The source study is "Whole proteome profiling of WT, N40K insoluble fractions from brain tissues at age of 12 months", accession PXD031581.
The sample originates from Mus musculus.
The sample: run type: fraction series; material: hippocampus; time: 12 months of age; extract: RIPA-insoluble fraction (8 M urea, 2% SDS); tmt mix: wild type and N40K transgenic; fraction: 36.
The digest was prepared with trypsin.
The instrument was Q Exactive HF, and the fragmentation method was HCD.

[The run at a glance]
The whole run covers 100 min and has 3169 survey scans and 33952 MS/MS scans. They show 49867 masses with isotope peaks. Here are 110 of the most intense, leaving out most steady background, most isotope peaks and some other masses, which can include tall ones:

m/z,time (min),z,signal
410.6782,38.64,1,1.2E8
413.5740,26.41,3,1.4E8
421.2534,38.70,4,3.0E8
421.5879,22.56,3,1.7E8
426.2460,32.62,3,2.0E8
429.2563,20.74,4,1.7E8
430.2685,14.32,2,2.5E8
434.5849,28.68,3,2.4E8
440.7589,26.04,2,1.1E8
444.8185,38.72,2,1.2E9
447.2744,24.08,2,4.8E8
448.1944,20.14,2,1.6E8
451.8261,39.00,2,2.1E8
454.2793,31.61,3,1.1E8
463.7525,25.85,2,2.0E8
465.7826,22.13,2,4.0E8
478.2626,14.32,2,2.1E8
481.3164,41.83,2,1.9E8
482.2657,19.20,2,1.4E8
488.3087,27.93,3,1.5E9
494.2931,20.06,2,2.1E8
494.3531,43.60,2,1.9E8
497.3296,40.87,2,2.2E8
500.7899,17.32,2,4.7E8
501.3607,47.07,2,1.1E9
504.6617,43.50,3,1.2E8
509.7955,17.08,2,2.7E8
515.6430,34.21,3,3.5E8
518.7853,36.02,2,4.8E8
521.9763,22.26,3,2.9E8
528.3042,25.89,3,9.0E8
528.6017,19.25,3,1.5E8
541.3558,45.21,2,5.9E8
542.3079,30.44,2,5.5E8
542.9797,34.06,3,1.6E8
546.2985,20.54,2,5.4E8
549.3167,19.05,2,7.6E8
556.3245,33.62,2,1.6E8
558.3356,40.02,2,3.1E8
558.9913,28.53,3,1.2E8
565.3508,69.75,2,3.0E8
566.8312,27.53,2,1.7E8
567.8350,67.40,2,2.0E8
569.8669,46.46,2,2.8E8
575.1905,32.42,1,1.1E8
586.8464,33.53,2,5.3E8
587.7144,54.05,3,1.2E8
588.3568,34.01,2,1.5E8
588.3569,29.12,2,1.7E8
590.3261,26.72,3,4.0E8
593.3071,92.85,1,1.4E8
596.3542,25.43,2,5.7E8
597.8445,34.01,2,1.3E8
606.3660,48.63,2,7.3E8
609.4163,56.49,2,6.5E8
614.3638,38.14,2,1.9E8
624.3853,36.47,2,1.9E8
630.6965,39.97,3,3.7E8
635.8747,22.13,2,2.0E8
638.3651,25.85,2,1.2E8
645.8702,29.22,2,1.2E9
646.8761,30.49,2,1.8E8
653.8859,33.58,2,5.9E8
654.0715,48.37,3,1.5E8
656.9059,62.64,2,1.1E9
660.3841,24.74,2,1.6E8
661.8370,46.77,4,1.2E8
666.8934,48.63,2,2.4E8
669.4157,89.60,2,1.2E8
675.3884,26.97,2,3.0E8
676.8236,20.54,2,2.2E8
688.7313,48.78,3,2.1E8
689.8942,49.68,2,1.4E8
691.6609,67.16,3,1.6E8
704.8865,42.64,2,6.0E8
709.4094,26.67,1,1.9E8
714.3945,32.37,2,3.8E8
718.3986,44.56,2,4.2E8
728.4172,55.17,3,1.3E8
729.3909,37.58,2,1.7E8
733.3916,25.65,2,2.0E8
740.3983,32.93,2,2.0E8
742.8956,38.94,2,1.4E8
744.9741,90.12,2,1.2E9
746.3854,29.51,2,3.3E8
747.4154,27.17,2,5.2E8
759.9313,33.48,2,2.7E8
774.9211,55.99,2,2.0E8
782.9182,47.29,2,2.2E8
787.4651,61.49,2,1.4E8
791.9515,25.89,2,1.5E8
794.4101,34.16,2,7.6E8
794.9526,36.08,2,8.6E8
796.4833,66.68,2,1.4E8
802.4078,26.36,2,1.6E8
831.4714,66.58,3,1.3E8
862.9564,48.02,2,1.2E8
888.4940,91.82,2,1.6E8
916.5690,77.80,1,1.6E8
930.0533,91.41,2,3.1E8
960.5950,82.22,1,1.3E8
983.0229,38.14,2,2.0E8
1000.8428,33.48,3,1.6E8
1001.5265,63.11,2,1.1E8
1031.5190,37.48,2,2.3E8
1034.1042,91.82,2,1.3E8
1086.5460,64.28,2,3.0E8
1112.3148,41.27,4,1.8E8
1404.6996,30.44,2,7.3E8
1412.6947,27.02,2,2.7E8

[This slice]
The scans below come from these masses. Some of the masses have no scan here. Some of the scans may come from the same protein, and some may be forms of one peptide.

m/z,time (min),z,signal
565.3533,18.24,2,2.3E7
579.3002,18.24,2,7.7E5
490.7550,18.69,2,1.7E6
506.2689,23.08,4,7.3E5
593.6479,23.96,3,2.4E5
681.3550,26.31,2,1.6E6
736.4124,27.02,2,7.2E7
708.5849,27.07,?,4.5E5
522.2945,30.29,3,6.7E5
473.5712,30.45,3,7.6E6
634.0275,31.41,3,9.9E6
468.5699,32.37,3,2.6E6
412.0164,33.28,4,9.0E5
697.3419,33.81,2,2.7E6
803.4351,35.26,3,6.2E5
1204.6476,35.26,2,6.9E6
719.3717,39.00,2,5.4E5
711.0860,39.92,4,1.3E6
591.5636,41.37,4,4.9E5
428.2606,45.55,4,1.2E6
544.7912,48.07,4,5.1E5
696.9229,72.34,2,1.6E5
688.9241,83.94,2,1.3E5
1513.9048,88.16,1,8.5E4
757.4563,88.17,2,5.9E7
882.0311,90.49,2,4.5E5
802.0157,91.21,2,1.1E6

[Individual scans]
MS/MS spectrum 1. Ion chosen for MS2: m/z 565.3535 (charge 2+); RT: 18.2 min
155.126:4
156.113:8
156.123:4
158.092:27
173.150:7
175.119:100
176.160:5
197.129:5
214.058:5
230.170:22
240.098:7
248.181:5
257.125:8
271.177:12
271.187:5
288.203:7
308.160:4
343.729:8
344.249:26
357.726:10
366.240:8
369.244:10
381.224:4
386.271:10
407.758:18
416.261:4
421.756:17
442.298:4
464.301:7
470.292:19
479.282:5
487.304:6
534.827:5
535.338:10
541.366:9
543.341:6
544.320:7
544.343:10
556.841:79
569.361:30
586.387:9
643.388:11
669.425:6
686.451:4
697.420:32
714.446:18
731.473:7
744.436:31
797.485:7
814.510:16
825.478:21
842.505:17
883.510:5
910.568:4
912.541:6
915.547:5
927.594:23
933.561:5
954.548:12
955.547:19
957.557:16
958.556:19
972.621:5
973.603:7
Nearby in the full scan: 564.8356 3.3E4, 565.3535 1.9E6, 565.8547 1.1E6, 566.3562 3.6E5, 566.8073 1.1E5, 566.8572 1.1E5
Peptide: [TMT6plex]-RTVQQLR
Posterior probability: 0.99
Protein: Syntaxin-17 (Stx17, Q9D0I4) (or a close relative)
Fragment matches: 175.119 -> y1; 288.203 -> y2; 416.261 -> y3; 544.320 -> y4; 643.388 -> y5; 744.436 -> y6; 386.271 -> b1; 586.387 -> b3; 714.446 -> b4; 357.726 -> b4++; 842.505 -> b5; 421.756 -> b5++; 158.092 -> y1-NH3; 271.177 -> y2-NH3; 470.292 -> b2-NH3; 569.361 -> b3-NH3; 697.420 -> b4-NH3; 825.478 -> b5-NH3; 686.451 -> a4; 814.510 -> a5; 556.841 -> precursor-NH3++; 257.125 -> internal QQ; 230.170 -> cleaved tag

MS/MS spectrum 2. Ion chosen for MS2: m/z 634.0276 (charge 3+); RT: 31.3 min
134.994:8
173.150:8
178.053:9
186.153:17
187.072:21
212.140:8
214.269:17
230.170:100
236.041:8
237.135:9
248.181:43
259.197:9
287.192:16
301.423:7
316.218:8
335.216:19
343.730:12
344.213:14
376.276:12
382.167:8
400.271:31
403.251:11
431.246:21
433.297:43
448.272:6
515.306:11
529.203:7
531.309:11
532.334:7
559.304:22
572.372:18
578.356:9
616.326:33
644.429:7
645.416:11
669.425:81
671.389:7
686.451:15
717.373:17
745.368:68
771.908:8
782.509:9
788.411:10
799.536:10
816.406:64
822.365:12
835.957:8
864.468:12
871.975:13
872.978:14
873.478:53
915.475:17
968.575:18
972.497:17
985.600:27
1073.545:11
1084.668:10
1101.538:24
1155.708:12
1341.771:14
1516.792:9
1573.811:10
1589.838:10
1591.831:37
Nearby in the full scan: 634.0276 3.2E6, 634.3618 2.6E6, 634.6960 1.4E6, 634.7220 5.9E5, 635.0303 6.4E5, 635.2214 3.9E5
Peptide: [TMT6plex]-GGSQGEAVGELPRGK[TMT6plex]
Posterior probability: 0.99
Protein: 2',3'-cyclic-nucleotide 3'-phosphodiesterase (Cnp, P16330)
Fragment matches: 376.276 -> y1; 433.297 -> y2; 686.451 -> y4; 343.730 -> y4++; 799.536 -> y5; 400.271 -> y5++; 985.600 -> y7; 1084.668 -> y8; 1155.708 -> y9; 578.356 -> y9++; 1341.771 -> y11; 671.389 -> y11++; 287.192 -> b1; 344.213 -> b2; 431.246 -> b3; 559.304 -> b4; 616.326 -> b5; 745.368 -> b6; 816.406 -> b7; 915.475 -> b8; 972.497 -> b9; 1101.538 -> b10; 572.372 -> y3-NH3; 669.425 -> y4-NH3; 335.216 -> y4-NH3++; 782.509 -> y5-NH3; 968.575 -> y7-NH3; 259.197 -> a1; 316.218 -> a2; 403.251 -> a3; 531.309 -> a4; 717.373 -> a6; 788.411 -> a7; 1073.545 -> a10; 187.072 -> internal GE; 230.170 -> cleaved tag

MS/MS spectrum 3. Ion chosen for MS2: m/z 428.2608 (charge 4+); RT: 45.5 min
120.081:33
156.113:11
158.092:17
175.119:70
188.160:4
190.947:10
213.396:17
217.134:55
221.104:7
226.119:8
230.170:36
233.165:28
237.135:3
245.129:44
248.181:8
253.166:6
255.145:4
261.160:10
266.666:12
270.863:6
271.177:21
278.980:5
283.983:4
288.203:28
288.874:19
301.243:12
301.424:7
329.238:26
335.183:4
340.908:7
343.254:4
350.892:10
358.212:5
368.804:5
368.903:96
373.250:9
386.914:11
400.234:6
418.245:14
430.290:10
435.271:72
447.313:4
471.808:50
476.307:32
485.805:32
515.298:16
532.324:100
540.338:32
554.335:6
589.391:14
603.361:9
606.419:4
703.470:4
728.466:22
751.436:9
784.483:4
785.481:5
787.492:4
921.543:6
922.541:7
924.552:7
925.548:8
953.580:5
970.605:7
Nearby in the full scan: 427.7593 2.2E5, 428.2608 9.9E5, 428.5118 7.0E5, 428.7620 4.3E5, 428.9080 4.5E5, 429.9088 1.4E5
Peptide: [TMT6plex]-VFIRPQHAPFIR
Posterior probability: 0.99
Protein: Synaptojanin-1 (Synj1, Q8CHC4)
Fragment matches: 175.119 -> y1; 288.203 -> y2; 435.271 -> y3; 532.324 -> y4; 266.666 -> y4++; 603.361 -> y5; 329.238 -> b1; 476.307 -> b2; 589.391 -> b3; 373.250 -> b4++; 970.605 -> b6; 485.805 -> b6++; 554.335 -> b7++; 158.092 -> y1-NH3; 271.177 -> y2-NH3; 418.245 -> y3-NH3; 515.298 -> y4-NH3; 728.466 -> b4-NH3; 953.580 -> b6-NH3; 301.243 -> a1; 217.134 -> internal PF-CO; 226.119 -> internal PQ; 233.165 -> internal FI-CO; 245.129 -> internal PF; 261.160 -> internal FI; 358.212 -> internal PFI; 120.081 -> F immonium; 230.170 -> cleaved tag

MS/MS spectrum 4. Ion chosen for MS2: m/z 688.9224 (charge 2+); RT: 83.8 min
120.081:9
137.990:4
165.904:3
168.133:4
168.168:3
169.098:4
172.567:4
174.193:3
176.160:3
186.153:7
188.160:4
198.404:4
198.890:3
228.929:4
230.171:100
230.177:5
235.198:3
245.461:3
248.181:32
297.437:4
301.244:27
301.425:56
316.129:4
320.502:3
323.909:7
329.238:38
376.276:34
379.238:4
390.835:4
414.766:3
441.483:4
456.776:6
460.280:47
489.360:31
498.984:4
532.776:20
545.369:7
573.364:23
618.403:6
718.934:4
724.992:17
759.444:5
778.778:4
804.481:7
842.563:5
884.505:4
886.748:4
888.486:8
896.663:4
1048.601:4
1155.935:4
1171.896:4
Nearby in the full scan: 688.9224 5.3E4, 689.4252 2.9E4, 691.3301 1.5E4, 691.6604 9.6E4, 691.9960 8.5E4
Peptide: [TMT6plex]-VMIWELK[TMT6plex]
Posterior probability: 0.99
Protein: WD repeat-containing protein 11 (Wdr11, Q8K1X1)
Fragment matches: 376.276 -> y1; 489.360 -> y2; 618.403 -> y3; 804.481 -> y4; 1048.601 -> y6; 329.238 -> b1; 460.280 -> b2; 573.364 -> b3; 759.444 -> b4; 888.486 -> b5; 301.244 -> a1; 545.369 -> a3; 230.171 -> cleaved tag

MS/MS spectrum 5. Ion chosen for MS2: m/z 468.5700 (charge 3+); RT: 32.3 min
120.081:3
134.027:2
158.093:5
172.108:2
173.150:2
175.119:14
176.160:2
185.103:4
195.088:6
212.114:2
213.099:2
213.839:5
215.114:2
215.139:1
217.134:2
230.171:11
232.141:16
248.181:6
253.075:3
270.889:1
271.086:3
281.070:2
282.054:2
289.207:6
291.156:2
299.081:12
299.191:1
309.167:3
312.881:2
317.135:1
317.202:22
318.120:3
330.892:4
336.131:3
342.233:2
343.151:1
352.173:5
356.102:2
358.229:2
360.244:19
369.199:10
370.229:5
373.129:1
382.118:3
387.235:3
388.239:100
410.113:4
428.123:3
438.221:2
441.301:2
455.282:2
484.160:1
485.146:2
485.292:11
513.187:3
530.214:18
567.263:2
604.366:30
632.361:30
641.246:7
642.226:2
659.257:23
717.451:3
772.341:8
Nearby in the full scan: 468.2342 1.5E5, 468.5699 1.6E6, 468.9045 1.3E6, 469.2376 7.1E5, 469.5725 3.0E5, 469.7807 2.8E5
Peptide: no peptide assigned

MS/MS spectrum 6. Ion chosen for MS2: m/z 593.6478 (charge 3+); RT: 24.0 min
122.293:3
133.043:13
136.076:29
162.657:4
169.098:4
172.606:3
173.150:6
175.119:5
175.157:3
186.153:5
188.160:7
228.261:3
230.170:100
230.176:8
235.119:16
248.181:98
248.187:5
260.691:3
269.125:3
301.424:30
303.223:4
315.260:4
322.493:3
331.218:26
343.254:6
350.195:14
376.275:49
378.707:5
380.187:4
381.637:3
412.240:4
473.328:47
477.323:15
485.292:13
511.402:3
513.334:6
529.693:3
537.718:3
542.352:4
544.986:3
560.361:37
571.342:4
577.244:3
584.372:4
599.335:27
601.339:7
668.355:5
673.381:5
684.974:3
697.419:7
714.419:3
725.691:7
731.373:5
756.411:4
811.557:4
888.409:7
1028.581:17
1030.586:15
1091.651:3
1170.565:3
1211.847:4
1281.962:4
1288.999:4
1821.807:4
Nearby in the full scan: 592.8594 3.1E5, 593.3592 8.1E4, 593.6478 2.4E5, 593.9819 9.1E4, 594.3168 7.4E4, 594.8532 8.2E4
Peptide: [TMT6plex]-TPGNC[Carbamidomethyl]EPPHSPK[TMT6plex]
Posterior probability: 0.99
Protein: Protein cordon-bleu (Cobl, Q5NBX1)
Fragment matches: 376.275 -> y1; 473.328 -> y2; 560.361 -> y3; 697.419 -> y4; 331.218 -> b1; 485.292 -> b3; 599.335 -> b4; 888.409 -> b6; 542.352 -> y3-H2O; 303.223 -> a1; 571.342 -> a4; 269.125 -> internal PGN; 133.043 -> C(cam) immonium; 230.170 -> cleaved tag

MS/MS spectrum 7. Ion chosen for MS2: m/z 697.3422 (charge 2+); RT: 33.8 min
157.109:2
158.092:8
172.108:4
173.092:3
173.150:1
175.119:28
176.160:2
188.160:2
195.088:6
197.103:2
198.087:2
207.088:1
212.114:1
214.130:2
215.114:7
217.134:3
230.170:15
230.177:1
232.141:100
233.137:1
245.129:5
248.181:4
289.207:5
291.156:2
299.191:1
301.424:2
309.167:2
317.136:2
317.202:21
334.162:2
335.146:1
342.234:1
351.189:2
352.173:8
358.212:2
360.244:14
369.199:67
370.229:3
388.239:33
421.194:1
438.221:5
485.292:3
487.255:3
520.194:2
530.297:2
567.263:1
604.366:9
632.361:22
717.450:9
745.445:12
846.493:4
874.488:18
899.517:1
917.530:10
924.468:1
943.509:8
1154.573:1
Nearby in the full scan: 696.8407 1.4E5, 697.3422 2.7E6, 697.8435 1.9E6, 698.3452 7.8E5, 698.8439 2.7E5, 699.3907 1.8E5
Peptide: [TMT6plex]-SAPFIEC[Trioxidation]HGR
Posterior probability: 0.90
Protein: Collagen alpha-1(IV) chain (Col4a1, P02463)
Fragment matches: 175.119 -> y1; 232.141 -> y2; 369.199 -> y3; 520.194 -> y4; 317.202 -> b1; 388.239 -> b2; 485.292 -> b3; 632.361 -> b4; 745.445 -> b5; 874.488 -> b6; 157.109 -> y1-H2O; 158.092 -> y1-NH3; 214.130 -> y2-H2O; 215.114 -> y2-NH3; 351.189 -> y3-H2O; 352.173 -> y3-NH3; 370.229 -> b2-H2O; 289.207 -> a1; 360.244 -> a2; 604.366 -> a4; 717.450 -> a5; 846.493 -> a6; 195.088 -> internal HG; 217.134 -> internal PF-CO; 245.129 -> internal PF; 358.212 -> internal PFI; 487.255 -> internal PFIE; 230.170 -> cleaved tag

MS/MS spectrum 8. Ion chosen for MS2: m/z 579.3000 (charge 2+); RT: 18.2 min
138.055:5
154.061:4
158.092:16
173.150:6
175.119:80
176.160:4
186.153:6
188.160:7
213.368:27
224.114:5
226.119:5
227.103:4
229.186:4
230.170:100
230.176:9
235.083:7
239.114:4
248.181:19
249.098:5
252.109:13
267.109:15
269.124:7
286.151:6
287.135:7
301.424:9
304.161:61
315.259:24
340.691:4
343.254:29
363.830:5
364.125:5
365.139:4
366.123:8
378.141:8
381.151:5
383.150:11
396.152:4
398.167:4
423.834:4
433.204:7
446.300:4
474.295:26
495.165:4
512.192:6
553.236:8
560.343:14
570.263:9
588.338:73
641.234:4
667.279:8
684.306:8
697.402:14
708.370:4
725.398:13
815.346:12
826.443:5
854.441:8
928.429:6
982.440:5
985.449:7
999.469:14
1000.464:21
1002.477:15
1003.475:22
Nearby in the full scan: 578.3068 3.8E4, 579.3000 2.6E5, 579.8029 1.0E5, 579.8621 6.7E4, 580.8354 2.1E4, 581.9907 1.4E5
Peptide: [TMT6plex]-IMNHEER
Posterior probability: 0.99
Protein: Serine/threonine-protein kinase MRCK beta (Cdc42bpb, Q7TT50)
Fragment matches: 175.119 -> y1; 304.161 -> y2; 433.204 -> y3; 570.263 -> y4; 684.306 -> y5; 815.346 -> y6; 343.254 -> b1; 474.295 -> b2; 588.338 -> b3; 725.398 -> b4; 854.441 -> b5; 158.092 -> y1-NH3; 286.151 -> y2-H2O; 287.135 -> y2-NH3; 553.236 -> y4-NH3; 667.279 -> y5-NH3; 708.370 -> b4-NH3; 315.259 -> a1; 446.300 -> a2; 560.343 -> a3; 697.402 -> a4; 826.443 -> a5; 224.114 -> internal NH-CO; 239.114 -> internal HE-CO; 249.098 -> internal HE-H2O; 252.109 -> internal NH; 267.109 -> internal HE; 378.141 -> internal HEE-H2O; 381.151 -> internal NHE; 383.150 -> internal MNH; 396.152 -> internal HEE; 512.192 -> internal MNHE; 230.170 -> cleaved tag

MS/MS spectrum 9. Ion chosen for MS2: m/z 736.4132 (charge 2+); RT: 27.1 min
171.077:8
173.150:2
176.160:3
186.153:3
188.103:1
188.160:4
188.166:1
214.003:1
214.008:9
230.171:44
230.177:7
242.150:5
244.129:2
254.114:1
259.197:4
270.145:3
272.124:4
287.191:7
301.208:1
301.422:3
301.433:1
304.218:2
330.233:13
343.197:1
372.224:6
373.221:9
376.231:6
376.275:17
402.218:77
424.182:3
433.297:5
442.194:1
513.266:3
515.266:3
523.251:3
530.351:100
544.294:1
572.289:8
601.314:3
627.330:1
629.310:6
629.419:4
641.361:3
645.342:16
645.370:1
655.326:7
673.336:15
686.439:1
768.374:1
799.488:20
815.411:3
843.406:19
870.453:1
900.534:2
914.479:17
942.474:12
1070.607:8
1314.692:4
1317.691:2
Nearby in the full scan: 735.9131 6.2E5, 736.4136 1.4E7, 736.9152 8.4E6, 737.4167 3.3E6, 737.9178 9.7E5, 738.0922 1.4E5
Peptide: [TMT6plex]-GDP[Oxidation]GTP[Oxidation]GVPGK[TMT6plex]
Posterior probability: 0.90
Protein: Collagen alpha-1(IV) chain (Col4a1, P02463)
Fragment matches: 376.275 -> y1; 433.297 -> y2; 530.351 -> y3; 629.419 -> y4; 686.439 -> y5; 799.488 -> y6; 900.534 -> y7; 1070.607 -> y9; 287.191 -> b1; 402.218 -> b2; 515.266 -> b3; 572.289 -> b4; 673.336 -> b5; 843.406 -> b7; 942.474 -> b8; 655.326 -> b5-H2O; 768.374 -> b6-H2O; 259.197 -> a1; 544.294 -> a4; 645.342 -> a5; 815.411 -> a7; 914.479 -> a8; 171.077 -> internal P[Oxidation]G; 254.114 -> internal P[Oxidation]GT-H2O; 270.145 -> internal P[Oxidation]GV; 272.124 -> internal P[Oxidation]GT; 442.194 -> internal P[Oxidation]GTP[Oxidation]G; 230.171 -> cleaved tag

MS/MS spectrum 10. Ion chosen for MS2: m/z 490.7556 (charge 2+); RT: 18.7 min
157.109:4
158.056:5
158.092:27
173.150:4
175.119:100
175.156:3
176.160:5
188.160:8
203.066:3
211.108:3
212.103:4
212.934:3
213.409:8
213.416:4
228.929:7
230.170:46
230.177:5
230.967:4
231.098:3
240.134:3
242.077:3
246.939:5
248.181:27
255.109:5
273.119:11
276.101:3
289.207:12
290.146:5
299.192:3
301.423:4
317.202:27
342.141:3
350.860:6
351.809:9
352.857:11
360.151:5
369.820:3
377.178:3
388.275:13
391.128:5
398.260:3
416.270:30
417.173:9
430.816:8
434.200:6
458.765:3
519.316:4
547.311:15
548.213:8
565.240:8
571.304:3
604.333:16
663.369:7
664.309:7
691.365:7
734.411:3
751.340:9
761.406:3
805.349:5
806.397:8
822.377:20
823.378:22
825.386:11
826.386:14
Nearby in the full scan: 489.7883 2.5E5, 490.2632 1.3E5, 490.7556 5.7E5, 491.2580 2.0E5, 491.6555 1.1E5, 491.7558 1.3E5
Peptide: [TMT6plex]-SVMGSDR
Posterior probability: 0.99
Protein: Disks large homolog 5 (Dlg5, E9Q9R9)
Fragment matches: 175.119 -> y1; 290.146 -> y2; 377.178 -> y3; 434.200 -> y4; 565.240 -> y5; 664.309 -> y6; 317.202 -> b1; 416.270 -> b2; 547.311 -> b3; 604.333 -> b4; 691.365 -> b5; 806.397 -> b6; 157.109 -> y1-H2O; 158.092 -> y1-NH3; 273.119 -> y2-NH3; 360.151 -> y3-NH3; 417.173 -> y4-NH3; 548.213 -> y5-NH3; 398.260 -> b2-H2O; 289.207 -> a1; 388.275 -> a2; 519.316 -> a3; 663.369 -> a5; 203.066 -> internal SD; 276.101 -> internal MGS; 391.128 -> internal MGSD; 230.170 -> cleaved tag

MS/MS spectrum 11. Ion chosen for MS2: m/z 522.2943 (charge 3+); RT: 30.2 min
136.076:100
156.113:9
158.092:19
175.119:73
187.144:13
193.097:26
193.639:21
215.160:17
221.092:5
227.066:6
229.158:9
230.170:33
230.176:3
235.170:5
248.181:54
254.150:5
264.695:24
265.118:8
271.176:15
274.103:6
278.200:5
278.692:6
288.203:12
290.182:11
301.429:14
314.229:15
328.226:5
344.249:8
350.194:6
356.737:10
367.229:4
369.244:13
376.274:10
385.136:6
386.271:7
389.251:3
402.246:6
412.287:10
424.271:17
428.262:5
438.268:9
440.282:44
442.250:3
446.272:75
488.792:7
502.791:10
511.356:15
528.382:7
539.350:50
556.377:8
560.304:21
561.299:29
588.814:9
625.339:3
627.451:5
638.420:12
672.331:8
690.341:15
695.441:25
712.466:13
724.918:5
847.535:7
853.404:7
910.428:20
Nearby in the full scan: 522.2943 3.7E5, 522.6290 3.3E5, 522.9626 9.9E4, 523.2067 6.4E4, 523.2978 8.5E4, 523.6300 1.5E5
Peptide: [TMT6plex]-RAVVGYEDGTIR
Posterior probability: 0.99
Protein: Angio-associated migratory cell protein (Aamp, J3QN89)
Fragment matches: 175.119 -> y1; 288.203 -> y2; 389.251 -> y3; 446.272 -> y4; 561.299 -> y5; 690.341 -> y6; 853.404 -> y7; 910.428 -> y8; 386.271 -> b1; 193.639 -> b1++; 229.158 -> b2++; 556.377 -> b3; 278.692 -> b3++; 328.226 -> b4++; 712.466 -> b5; 356.737 -> b5++; 438.268 -> b6++; 502.791 -> b7++; 560.304 -> b8++; 588.814 -> b9++; 158.092 -> y1-NH3; 271.176 -> y2-NH3; 428.262 -> y4-H2O; 672.331 -> y6-H2O; 440.282 -> b2-NH3; 539.350 -> b3-NH3; 638.420 -> b4-NH3; 695.441 -> b5-NH3; 528.382 -> a3; 193.097 -> internal GY-CO; 221.092 -> internal GY; 274.103 -> internal DGT; 136.076 -> Y immonium; 230.170 -> cleaved tag

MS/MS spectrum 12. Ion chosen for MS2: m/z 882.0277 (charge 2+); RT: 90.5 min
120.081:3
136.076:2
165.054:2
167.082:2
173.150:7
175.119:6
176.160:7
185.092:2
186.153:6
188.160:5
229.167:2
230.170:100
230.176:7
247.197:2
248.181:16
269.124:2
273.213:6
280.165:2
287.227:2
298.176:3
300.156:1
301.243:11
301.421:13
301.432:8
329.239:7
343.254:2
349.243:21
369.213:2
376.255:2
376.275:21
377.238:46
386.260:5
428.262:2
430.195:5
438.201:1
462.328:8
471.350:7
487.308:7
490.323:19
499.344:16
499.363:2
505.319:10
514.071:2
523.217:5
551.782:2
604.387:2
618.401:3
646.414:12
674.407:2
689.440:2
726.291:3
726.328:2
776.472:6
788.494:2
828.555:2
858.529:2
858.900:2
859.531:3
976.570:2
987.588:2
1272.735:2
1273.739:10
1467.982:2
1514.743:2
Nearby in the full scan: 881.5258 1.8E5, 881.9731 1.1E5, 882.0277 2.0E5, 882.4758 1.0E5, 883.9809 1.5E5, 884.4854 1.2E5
Peptide: [TMT6plex]-FLPSLAQSALEK[TMT6plex] picked at isotope +1
Posterior probability: 0.65
Could also be: [TMT6plex]-FLPSLAQ[Deamidated]SALEK[TMT6plex] - 0.25
Protein: von Willebrand factor A domain-containing protein 8 (Vwa8, Q8CC88)
Fragment matches (first sequence): 376.275 -> y1; 505.319 -> y2; 618.401 -> y3; 689.440 -> y4; 776.472 -> y5; 1272.735 -> y10; 377.238 -> b1; 490.323 -> b2; 674.407 -> b4; 858.529 -> b6; 487.308 -> y2-H2O; 349.243 -> a1; 462.328 -> a2; 646.414 -> a4; 280.165 -> internal LPS-H2O; 298.176 -> internal LPS; 369.213 -> internal PSLA; 120.081 -> F immonium; 230.170 -> cleaved tag; 859.531 -> b6 iso1; 1273.739 -> y10 iso1

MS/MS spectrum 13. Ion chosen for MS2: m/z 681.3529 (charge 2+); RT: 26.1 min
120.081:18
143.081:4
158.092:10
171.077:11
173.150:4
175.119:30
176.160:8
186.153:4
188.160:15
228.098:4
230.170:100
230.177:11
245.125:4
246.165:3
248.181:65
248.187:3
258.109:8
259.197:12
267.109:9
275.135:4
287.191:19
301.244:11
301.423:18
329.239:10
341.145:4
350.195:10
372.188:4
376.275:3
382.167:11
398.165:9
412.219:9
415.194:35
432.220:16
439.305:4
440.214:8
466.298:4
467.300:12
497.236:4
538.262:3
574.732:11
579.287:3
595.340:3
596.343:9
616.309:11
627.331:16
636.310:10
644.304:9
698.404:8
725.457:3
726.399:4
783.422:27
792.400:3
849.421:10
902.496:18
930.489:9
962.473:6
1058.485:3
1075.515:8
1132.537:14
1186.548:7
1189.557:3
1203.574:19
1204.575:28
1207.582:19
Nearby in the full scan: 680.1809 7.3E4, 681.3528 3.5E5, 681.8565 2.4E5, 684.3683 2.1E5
Peptide: [TMT6plex]-GP[Oxidation]P[Oxidation]GGVGFP[Oxidation]GSR
Posterior probability: 0.75
Protein: Collagen alpha-1(IV) chain (Col4a1, P02463), if the peptide is right
Fragment matches: 175.119 -> y1; 432.220 -> y4; 579.287 -> y5; 636.310 -> y6; 792.400 -> y8; 849.421 -> y9; 962.473 -> y10; 1075.515 -> y11; 538.262 -> y11++; 287.191 -> b1; 627.331 -> b5; 726.399 -> b6; 783.422 -> b7; 930.489 -> b8; 158.092 -> y1-NH3; 245.125 -> y2-NH3; 415.194 -> y4-NH3; 1058.485 -> y11-NH3; 259.197 -> a1; 698.404 -> a6; 902.496 -> a8; 228.098 -> internal P[Oxidation]GG; 258.109 -> internal P[Oxidation]GS; 341.145 -> internal P[Oxidation]P[Oxidation]GG; 440.214 -> internal P[Oxidation]P[Oxidation]GGV; 497.236 -> internal P[Oxidation]P[Oxidation]GGVG; 120.081 -> F immonium; 230.170 -> cleaved tag

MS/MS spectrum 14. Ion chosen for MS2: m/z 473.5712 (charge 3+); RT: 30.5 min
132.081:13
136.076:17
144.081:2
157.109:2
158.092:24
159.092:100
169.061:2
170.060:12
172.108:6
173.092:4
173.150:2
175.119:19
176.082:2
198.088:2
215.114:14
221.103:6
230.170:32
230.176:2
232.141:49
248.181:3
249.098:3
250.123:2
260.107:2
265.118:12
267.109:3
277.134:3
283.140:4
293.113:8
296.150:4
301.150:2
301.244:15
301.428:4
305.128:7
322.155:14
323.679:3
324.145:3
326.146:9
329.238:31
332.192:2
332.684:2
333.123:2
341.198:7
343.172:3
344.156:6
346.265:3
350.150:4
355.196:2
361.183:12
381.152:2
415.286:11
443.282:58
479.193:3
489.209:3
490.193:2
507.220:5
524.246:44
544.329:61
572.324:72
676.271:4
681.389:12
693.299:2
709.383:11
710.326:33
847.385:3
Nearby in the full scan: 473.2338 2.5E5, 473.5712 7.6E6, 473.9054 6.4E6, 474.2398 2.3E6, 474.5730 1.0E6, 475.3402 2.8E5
Peptide: [TMT6plex]-VNEHWYEGR
Posterior probability: 0.99
Protein: Vinexin (Sorbs3, Q9R1Z8)
Fragment matches: 175.119 -> y1; 232.141 -> y2; 361.183 -> y3; 524.246 -> y4; 710.326 -> y5; 847.385 -> y6; 326.146 -> y7+++; 329.238 -> b1; 443.282 -> b2; 572.324 -> b3; 709.383 -> b4; 355.196 -> b4++; 157.109 -> y1-H2O; 158.092 -> y1-NH3; 215.114 -> y2-NH3; 343.172 -> y3-H2O; 344.156 -> y3-NH3; 507.220 -> y4-NH3; 693.299 -> y5-NH3; 301.244 -> a1; 415.286 -> a2; 544.329 -> a3; 681.389 -> a4; 249.098 -> internal EH-H2O; 265.118 -> internal YE-CO; 267.109 -> internal EH; 293.113 -> internal YE; 296.150 -> internal HW-CO; 322.155 -> internal WY-CO; 324.145 -> internal HW; 350.150 -> internal WY; 381.152 -> internal NEH; 479.193 -> internal WYE; 136.076 -> Y immonium; 159.092 -> W immonium; 230.170 -> cleaved tag

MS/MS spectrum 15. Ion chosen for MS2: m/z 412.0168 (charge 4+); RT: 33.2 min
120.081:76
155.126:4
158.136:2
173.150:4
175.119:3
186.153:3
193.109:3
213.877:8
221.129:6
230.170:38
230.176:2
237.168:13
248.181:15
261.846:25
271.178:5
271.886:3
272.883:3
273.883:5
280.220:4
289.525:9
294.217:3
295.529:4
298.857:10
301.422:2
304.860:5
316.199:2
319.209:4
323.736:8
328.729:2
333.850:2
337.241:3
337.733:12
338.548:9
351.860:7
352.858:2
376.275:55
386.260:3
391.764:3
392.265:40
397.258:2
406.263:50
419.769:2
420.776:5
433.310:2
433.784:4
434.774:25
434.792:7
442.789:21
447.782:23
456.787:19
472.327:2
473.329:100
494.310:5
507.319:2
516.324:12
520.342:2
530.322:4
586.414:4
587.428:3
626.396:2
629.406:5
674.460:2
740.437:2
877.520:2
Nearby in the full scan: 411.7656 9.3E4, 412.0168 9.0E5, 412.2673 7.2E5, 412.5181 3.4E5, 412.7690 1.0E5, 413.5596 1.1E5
Peptide: [TMT6plex]-K[TMT6plex]SHTFLPK[TMT6plex]
Posterior probability: 0.99
Protein: 2',3'-cyclic-nucleotide 3'-phosphodiesterase (Cnp, P16330)
Fragment matches: 376.275 -> y1; 473.329 -> y2; 237.168 -> y2++; 586.414 -> y3; 587.428 -> b1; 294.217 -> b1++; 674.460 -> b2; 337.733 -> b2++; 406.263 -> b3++; 271.178 -> b3+++; 456.787 -> b4++; 304.860 -> b4+++; 530.322 -> b5++; 328.729 -> b2-H2O++; 397.258 -> b3-H2O++; 447.782 -> b4-H2O++; 120.081 -> F immonium; 230.170 -> cleaved tag

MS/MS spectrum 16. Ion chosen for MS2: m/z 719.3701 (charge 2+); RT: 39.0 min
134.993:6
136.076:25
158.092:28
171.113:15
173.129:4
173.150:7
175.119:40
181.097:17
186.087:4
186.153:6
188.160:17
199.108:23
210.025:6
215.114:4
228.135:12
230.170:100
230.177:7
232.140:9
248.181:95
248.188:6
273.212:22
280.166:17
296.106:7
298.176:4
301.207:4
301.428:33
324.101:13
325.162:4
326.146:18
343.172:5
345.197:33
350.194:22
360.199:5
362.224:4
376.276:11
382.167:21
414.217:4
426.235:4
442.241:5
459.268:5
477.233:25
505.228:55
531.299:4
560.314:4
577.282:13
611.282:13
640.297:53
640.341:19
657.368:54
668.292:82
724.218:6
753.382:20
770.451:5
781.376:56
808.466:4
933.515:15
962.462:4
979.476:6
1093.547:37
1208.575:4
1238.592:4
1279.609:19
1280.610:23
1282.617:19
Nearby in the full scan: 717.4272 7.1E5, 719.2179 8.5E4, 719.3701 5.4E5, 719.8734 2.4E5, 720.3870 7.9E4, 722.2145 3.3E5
Peptide: [TMT6plex]-DC[Carbamidomethyl]YIPTVQGR
Posterior probability: 0.99
Protein: BCLAF1 and THRAP3 family member 3 (Bclaf3, A2AG58)
Fragment matches: 175.119 -> y1; 232.140 -> y2; 360.199 -> y3; 459.268 -> y4; 560.314 -> y5; 657.368 -> y6; 770.451 -> y7; 933.515 -> y8; 1093.547 -> y9; 345.197 -> b1; 505.228 -> b2; 668.292 -> b3; 781.376 -> b4; 979.476 -> b6; 158.092 -> y1-NH3; 215.114 -> y2-NH3; 343.172 -> y3-NH3; 442.241 -> y4-NH3; 640.341 -> y6-NH3; 477.233 -> a2; 640.297 -> a3; 753.382 -> a4; 171.113 -> internal PT-CO; 181.097 -> internal PT-H2O; 186.087 -> internal QG; 199.108 -> internal PT; 228.135 -> internal VQ; 280.166 -> internal PTV-H2O; 296.106 -> internal C[Carbamidomethyl]Y-CO; 298.176 -> internal PTV; 324.101 -> internal C[Carbamidomethyl]Y; 426.235 -> internal PTVQ; 136.076 -> Y immonium; 230.170 -> cleaved tag

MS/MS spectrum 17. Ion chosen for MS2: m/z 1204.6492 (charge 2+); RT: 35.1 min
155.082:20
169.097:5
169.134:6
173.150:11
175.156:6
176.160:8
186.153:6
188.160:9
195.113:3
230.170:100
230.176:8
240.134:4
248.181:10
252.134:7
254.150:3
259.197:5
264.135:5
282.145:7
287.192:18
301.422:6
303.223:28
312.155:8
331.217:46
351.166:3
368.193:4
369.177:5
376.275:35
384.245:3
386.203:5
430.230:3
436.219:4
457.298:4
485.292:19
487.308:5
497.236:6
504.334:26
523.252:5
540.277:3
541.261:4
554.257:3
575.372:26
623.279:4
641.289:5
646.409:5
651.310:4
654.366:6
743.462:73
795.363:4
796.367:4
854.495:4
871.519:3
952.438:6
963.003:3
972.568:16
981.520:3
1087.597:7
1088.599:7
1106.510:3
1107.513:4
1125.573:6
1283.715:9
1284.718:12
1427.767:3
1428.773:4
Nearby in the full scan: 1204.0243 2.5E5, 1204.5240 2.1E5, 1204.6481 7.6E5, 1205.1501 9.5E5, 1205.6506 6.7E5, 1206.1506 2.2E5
Peptide: [TMT6plex]-TPGPPSSQGSPVDTQPAAQK[TMT6plex]
Posterior probability: 0.99
Protein: Synaptojanin-1 (Synj1, Q8CHC4)
Fragment matches: 376.275 -> y1; 504.334 -> y2; 575.372 -> y3; 646.409 -> y4; 743.462 -> y5; 871.519 -> y6; 972.568 -> y7; 1087.597 -> y8; 1283.715 -> y10; 1427.767 -> y12; 331.217 -> b1; 485.292 -> b3; 981.520 -> b8; 1125.573 -> b10; 487.308 -> y2-NH3; 854.495 -> y6-NH3; 303.223 -> a1; 457.298 -> a3; 155.082 -> internal PG; 169.097 -> internal PA; 195.113 -> internal PP; 240.134 -> internal PAA; 252.134 -> internal PGP; 264.135 -> internal PPS-H2O; 282.145 -> internal PPS; 312.155 -> internal PVD; 368.193 -> internal QPAA; 369.177 -> internal PPSS; 436.219 -> internal PGPPS; 497.236 -> internal PPSSQ; 523.252 -> internal PGPPSS; 541.261 -> internal PVDTQ; 554.257 -> internal PPSSQG; 230.170 -> cleaved tag; 1088.599 -> y8 iso1; 1284.718 -> y10 iso1; 1428.773 -> y12 iso1

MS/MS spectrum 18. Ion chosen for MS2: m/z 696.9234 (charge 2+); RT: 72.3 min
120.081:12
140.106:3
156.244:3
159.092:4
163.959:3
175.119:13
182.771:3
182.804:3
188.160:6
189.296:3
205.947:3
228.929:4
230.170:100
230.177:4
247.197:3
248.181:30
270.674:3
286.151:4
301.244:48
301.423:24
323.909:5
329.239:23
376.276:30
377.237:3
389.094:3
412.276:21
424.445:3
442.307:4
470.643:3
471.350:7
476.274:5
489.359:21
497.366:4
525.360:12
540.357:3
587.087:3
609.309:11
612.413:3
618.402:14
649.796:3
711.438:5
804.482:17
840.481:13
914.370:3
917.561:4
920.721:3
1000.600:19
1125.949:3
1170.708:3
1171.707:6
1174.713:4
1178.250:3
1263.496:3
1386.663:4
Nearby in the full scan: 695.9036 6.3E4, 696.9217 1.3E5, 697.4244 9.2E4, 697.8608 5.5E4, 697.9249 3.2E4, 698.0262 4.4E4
Against scan 4, the neutral mass is about 16.00 Da heavier. Shared peaks include that scan's b1, y1, y2, y3 and y4. Moved by the same mass: scan 4's b2 to 476.274.
Peptide: [TMT6plex]-VM[Oxidation]IWELK[TMT6plex]
Posterior probability: 0.99
Protein: WD repeat-containing protein 11 (Wdr11, Q8K1X1)
Fragment matches: 376.276 -> y1; 489.359 -> y2; 618.402 -> y3; 804.482 -> y4; 917.561 -> y5; 329.239 -> b1; 476.274 -> b2; 471.350 -> y2-H2O; 1000.600 -> y6-CH4SO; 412.276 -> b2-CH4SO; 525.360 -> b3-CH4SO; 711.438 -> b4-CH4SO; 840.481 -> b5-CH4SO; 301.244 -> a1; 159.092 -> W immonium; 230.170 -> cleaved tag

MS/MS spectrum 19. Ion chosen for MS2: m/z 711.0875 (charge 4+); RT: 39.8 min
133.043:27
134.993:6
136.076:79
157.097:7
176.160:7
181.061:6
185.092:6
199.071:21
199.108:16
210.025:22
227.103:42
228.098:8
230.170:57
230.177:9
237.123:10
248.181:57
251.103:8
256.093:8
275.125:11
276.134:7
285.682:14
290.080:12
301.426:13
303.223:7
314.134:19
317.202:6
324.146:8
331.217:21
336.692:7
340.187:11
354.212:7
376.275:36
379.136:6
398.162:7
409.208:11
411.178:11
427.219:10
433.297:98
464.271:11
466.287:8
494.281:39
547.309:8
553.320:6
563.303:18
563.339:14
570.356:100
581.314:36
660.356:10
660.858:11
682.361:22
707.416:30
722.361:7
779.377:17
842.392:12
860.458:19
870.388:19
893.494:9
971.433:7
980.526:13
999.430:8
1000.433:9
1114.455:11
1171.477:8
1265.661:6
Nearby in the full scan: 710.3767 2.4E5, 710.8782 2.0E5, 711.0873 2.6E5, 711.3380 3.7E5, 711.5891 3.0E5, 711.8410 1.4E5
Peptide: [TMT6plex]-TYSEC[Carbamidomethyl]EDGTYSPEISWHHGK[TMT6plex]
Posterior probability: 0.99
Protein: Phosphatidylserine synthase 1 (Ptdss1, Q99LH2)
Fragment matches: 376.275 -> y1; 433.297 -> y2; 570.356 -> y3; 285.682 -> y3++; 707.416 -> y4; 354.212 -> y4++; 893.494 -> y5; 980.526 -> y6; 547.309 -> y7++; 660.356 -> y9++; 331.217 -> b1; 494.281 -> b2; 581.314 -> b3; 870.388 -> b5; 999.430 -> b6; 1114.455 -> b7; 1171.477 -> b8; 563.303 -> b3-H2O; 303.223 -> a1; 466.287 -> a2; 553.320 -> a3; 842.392 -> a5; 971.433 -> a6; 157.097 -> internal SP-CO; 185.092 -> internal SP; 199.108 -> internal PE-CO; 227.103 -> internal PE; 251.103 -> internal YS; 275.125 -> internal HH; 290.080 -> internal EC[Carbamidomethyl]; 314.134 -> internal SPE; 324.146 -> internal WH; 340.187 -> internal PEI; 411.178 -> internal SWH; 427.219 -> internal SPEI; 133.043 -> C(cam) immonium; 136.076 -> Y immonium; 230.170 -> cleaved tag; 660.858 -> y9++ iso1; 1000.433 -> b6 iso1

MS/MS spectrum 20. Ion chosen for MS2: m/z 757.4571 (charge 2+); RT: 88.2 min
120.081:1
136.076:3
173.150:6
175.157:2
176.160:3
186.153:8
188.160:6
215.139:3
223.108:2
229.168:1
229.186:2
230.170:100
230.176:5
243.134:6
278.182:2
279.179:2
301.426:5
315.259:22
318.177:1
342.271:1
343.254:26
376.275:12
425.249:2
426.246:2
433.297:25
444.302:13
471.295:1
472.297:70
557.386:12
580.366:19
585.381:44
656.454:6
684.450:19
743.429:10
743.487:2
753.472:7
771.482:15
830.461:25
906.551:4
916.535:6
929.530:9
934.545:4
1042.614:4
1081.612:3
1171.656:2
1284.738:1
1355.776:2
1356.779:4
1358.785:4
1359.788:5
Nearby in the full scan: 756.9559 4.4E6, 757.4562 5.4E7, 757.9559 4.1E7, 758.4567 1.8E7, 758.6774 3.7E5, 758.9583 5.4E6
Peptide: [TMT6plex]-LELVSYFGK[TMT6plex]
Posterior probability: 0.99
Protein: 2',3'-cyclic-nucleotide 3'-phosphodiesterase (Cnp, P16330)
Fragment matches: 376.275 -> y1; 433.297 -> y2; 580.366 -> y3; 743.429 -> y4; 830.461 -> y5; 929.530 -> y6; 1042.614 -> y7; 1171.656 -> y8; 343.254 -> b1; 472.297 -> b2; 585.381 -> b3; 684.450 -> b4; 771.482 -> b5; 934.545 -> b6; 1081.612 -> b7; 753.472 -> b5-H2O; 916.535 -> b6-H2O; 315.259 -> a1; 444.302 -> a2; 557.386 -> a3; 656.454 -> a4; 743.487 -> a5; 906.551 -> a6; 215.139 -> internal EL-CO; 243.134 -> internal EL; 120.081 -> F immonium; 136.076 -> Y immonium; 230.170 -> cleaved tag

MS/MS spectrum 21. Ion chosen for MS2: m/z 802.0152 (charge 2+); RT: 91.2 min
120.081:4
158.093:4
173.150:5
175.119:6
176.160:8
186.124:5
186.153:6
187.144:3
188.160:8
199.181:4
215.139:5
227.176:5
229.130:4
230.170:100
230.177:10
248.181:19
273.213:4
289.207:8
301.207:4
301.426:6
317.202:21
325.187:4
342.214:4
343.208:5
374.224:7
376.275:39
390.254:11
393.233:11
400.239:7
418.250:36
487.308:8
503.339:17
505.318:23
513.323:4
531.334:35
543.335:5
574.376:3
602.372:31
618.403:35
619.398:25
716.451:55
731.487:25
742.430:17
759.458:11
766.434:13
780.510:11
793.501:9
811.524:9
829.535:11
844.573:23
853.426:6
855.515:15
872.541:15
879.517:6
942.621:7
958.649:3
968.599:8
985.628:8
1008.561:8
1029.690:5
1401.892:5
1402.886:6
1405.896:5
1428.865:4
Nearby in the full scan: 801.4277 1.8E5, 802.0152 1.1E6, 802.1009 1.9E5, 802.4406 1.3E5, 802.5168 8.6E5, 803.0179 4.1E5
Peptide: [TMT6plex]-STLAR[Deamidated]LILEK[TMT6plex]
Posterior probability: 0.90
Protein: 2',3'-cyclic-nucleotide 3'-phosphodiesterase (Cnp, P16330)
Fragment matches: 376.275 -> y1; 505.318 -> y2; 618.403 -> y3; 731.487 -> y4; 844.573 -> y5; 317.202 -> b1; 418.250 -> b2; 531.334 -> b3; 602.372 -> b4; 759.458 -> b5; 872.541 -> b6; 985.628 -> b7; 487.308 -> y2-H2O; 400.239 -> b2-H2O; 513.323 -> b3-H2O; 742.430 -> b5-NH3; 855.515 -> b6-NH3; 968.599 -> b7-NH3; 289.207 -> a1; 390.254 -> a2; 503.339 -> a3; 574.376 -> a4; 793.501 -> precursor-NH3++; 187.144 -> internal TL-CO; 199.181 -> internal LI-CO; 215.139 -> internal TL; 227.176 -> internal LI; 229.130 -> internal AR[Deamidated]; 342.214 -> internal LAR[Deamidated]; 230.170 -> cleaved tag

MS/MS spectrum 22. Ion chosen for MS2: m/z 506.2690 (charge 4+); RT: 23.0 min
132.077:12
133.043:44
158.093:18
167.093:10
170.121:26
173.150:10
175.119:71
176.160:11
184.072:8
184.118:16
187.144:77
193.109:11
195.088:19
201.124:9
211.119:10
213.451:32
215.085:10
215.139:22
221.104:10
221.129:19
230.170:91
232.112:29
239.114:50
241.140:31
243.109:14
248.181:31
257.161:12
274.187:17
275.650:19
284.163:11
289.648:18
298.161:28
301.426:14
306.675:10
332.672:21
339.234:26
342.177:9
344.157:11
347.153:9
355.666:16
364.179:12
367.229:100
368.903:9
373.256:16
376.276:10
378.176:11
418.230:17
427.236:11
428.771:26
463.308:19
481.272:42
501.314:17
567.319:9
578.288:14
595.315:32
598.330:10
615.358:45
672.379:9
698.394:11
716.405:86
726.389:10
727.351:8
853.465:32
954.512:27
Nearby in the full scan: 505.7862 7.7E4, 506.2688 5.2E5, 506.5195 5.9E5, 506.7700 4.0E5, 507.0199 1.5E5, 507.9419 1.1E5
Peptide: [TMT6plex]-HNNC[Carbamidomethyl]VTLTHTNQVVR
Posterior probability: 0.99
Protein: von Willebrand factor A domain-containing protein 8 (Vwa8, Q8CC88)
Fragment matches: 175.119 -> y1; 274.187 -> y2; 373.256 -> y3; 501.314 -> y4; 615.358 -> y5; 716.405 -> y6; 853.465 -> y7; 427.236 -> y7++; 954.512 -> y8; 367.229 -> b1; 184.118 -> b1++; 481.272 -> b2; 241.140 -> b2++; 595.315 -> b3; 298.161 -> b3++; 378.176 -> b4++; 158.093 -> y1-NH3; 257.161 -> y2-NH3; 598.330 -> y5-NH3; 698.394 -> y6-H2O; 418.230 -> y7-H2O++; 578.288 -> b3-NH3; 289.648 -> b3-NH3++; 339.234 -> a1; 567.319 -> a3; 187.144 -> internal TL-CO; 201.124 -> internal VT; 211.119 -> internal TH-CO; 215.139 -> internal TL; 221.104 -> internal TH-H2O; 239.114 -> internal TH; 243.109 -> internal NQ; 342.177 -> internal NQV; 344.157 -> internal TNQ; 133.043 -> C(cam) immonium; 230.170 -> cleaved tag

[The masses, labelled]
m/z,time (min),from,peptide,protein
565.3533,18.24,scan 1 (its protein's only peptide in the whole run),[TMT6plex]-RTVQQLR,Stx17 (or a close relative) (rests on one peptide)
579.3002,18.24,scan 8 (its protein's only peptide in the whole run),[TMT6plex]-IMNHEER,Cdc42bpb (rests on one peptide)
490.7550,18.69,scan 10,[TMT6plex]-SVMGSDR,Dlg5
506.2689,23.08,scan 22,[TMT6plex]-HNNC[Carbamidomethyl]VTLTHTNQVVR,Vwa8
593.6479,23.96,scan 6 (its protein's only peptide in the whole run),[TMT6plex]-TPGNC[Carbamidomethyl]EPPHSPK[TMT6plex],Cobl (rests on one peptide)
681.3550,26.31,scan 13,[TMT6plex]-GP[Oxidation]P[Oxidation]GGVGFP[Oxidation]GSR (uncertain),"Col4a1, if the peptide is right"
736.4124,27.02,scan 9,[TMT6plex]-GDP[Oxidation]GTP[Oxidation]GVPGK[TMT6plex],Col4a1
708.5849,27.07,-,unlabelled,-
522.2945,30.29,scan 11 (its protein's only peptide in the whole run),[TMT6plex]-RAVVGYEDGTIR,Aamp (rests on one peptide)
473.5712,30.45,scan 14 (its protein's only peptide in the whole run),[TMT6plex]-VNEHWYEGR,Sorbs3 (rests on one peptide)
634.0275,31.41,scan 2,[TMT6plex]-GGSQGEAVGELPRGK[TMT6plex],Cnp
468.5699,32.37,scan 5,unlabelled,-
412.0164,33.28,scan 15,[TMT6plex]-K[TMT6plex]SHTFLPK[TMT6plex],Cnp
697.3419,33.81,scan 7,[TMT6plex]-SAPFIEC[Trioxidation]HGR,Col4a1
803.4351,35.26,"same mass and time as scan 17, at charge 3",[TMT6plex]-TPGPPSSQGSPVDTQPAAQK[TMT6plex],Synj1
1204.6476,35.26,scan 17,[TMT6plex]-TPGPPSSQGSPVDTQPAAQK[TMT6plex],Synj1
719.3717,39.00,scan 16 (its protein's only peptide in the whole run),[TMT6plex]-DC[Carbamidomethyl]YIPTVQGR,Bclaf3 (rests on one peptide)
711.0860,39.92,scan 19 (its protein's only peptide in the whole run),[TMT6plex]-TYSEC[Carbamidomethyl]EDGTYSPEISWHHGK[TMT6plex],Ptdss1 (rests on one peptide)
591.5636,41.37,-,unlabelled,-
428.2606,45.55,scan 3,[TMT6plex]-VFIRPQHAPFIR,Synj1
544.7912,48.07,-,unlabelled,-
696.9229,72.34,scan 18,[TMT6plex]-VM[Oxidation]IWELK[TMT6plex],Wdr11
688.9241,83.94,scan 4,[TMT6plex]-VMIWELK[TMT6plex],Wdr11
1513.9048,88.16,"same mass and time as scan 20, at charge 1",[TMT6plex]-LELVSYFGK[TMT6plex],Cnp
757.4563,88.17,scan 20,[TMT6plex]-LELVSYFGK[TMT6plex],Cnp
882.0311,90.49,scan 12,[TMT6plex]-FLPSLAQSALEK[TMT6plex] picked at isotope +1 (uncertain),Vwa8
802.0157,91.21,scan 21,[TMT6plex]-STLAR[Deamidated]LILEK[TMT6plex],Cnp

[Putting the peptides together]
- Scans 2, 15, 20 and 21: 4 peptides of 2',3'-cyclic-nucleotide 3'-phosphodiesterase (Cnp, P16330). These scans cover residues 8-15, 64-73, 235-243 and 356-370 of its 420 residues.
- Scans 3 and 17: 2 peptides of Synaptojanin-1 (Synj1, Q8CHC4). These scans cover residues 640-651 and 1075-1094 of its 1574 residues.
- Scans 7 and 9: 2 peptides of Collagen alpha-1(IV) chain (Col4a1, P02463). These scans cover residues 969-979 and 1610-1619 of its 1669 residues. Scan 13 may belong here too.
- Scans 12 and 22: 2 peptides of von Willebrand factor A domain-containing protein 8 (Vwa8, Q8CC88). These scans cover residues 688-699 and 1412-1426 of its 1905 residues.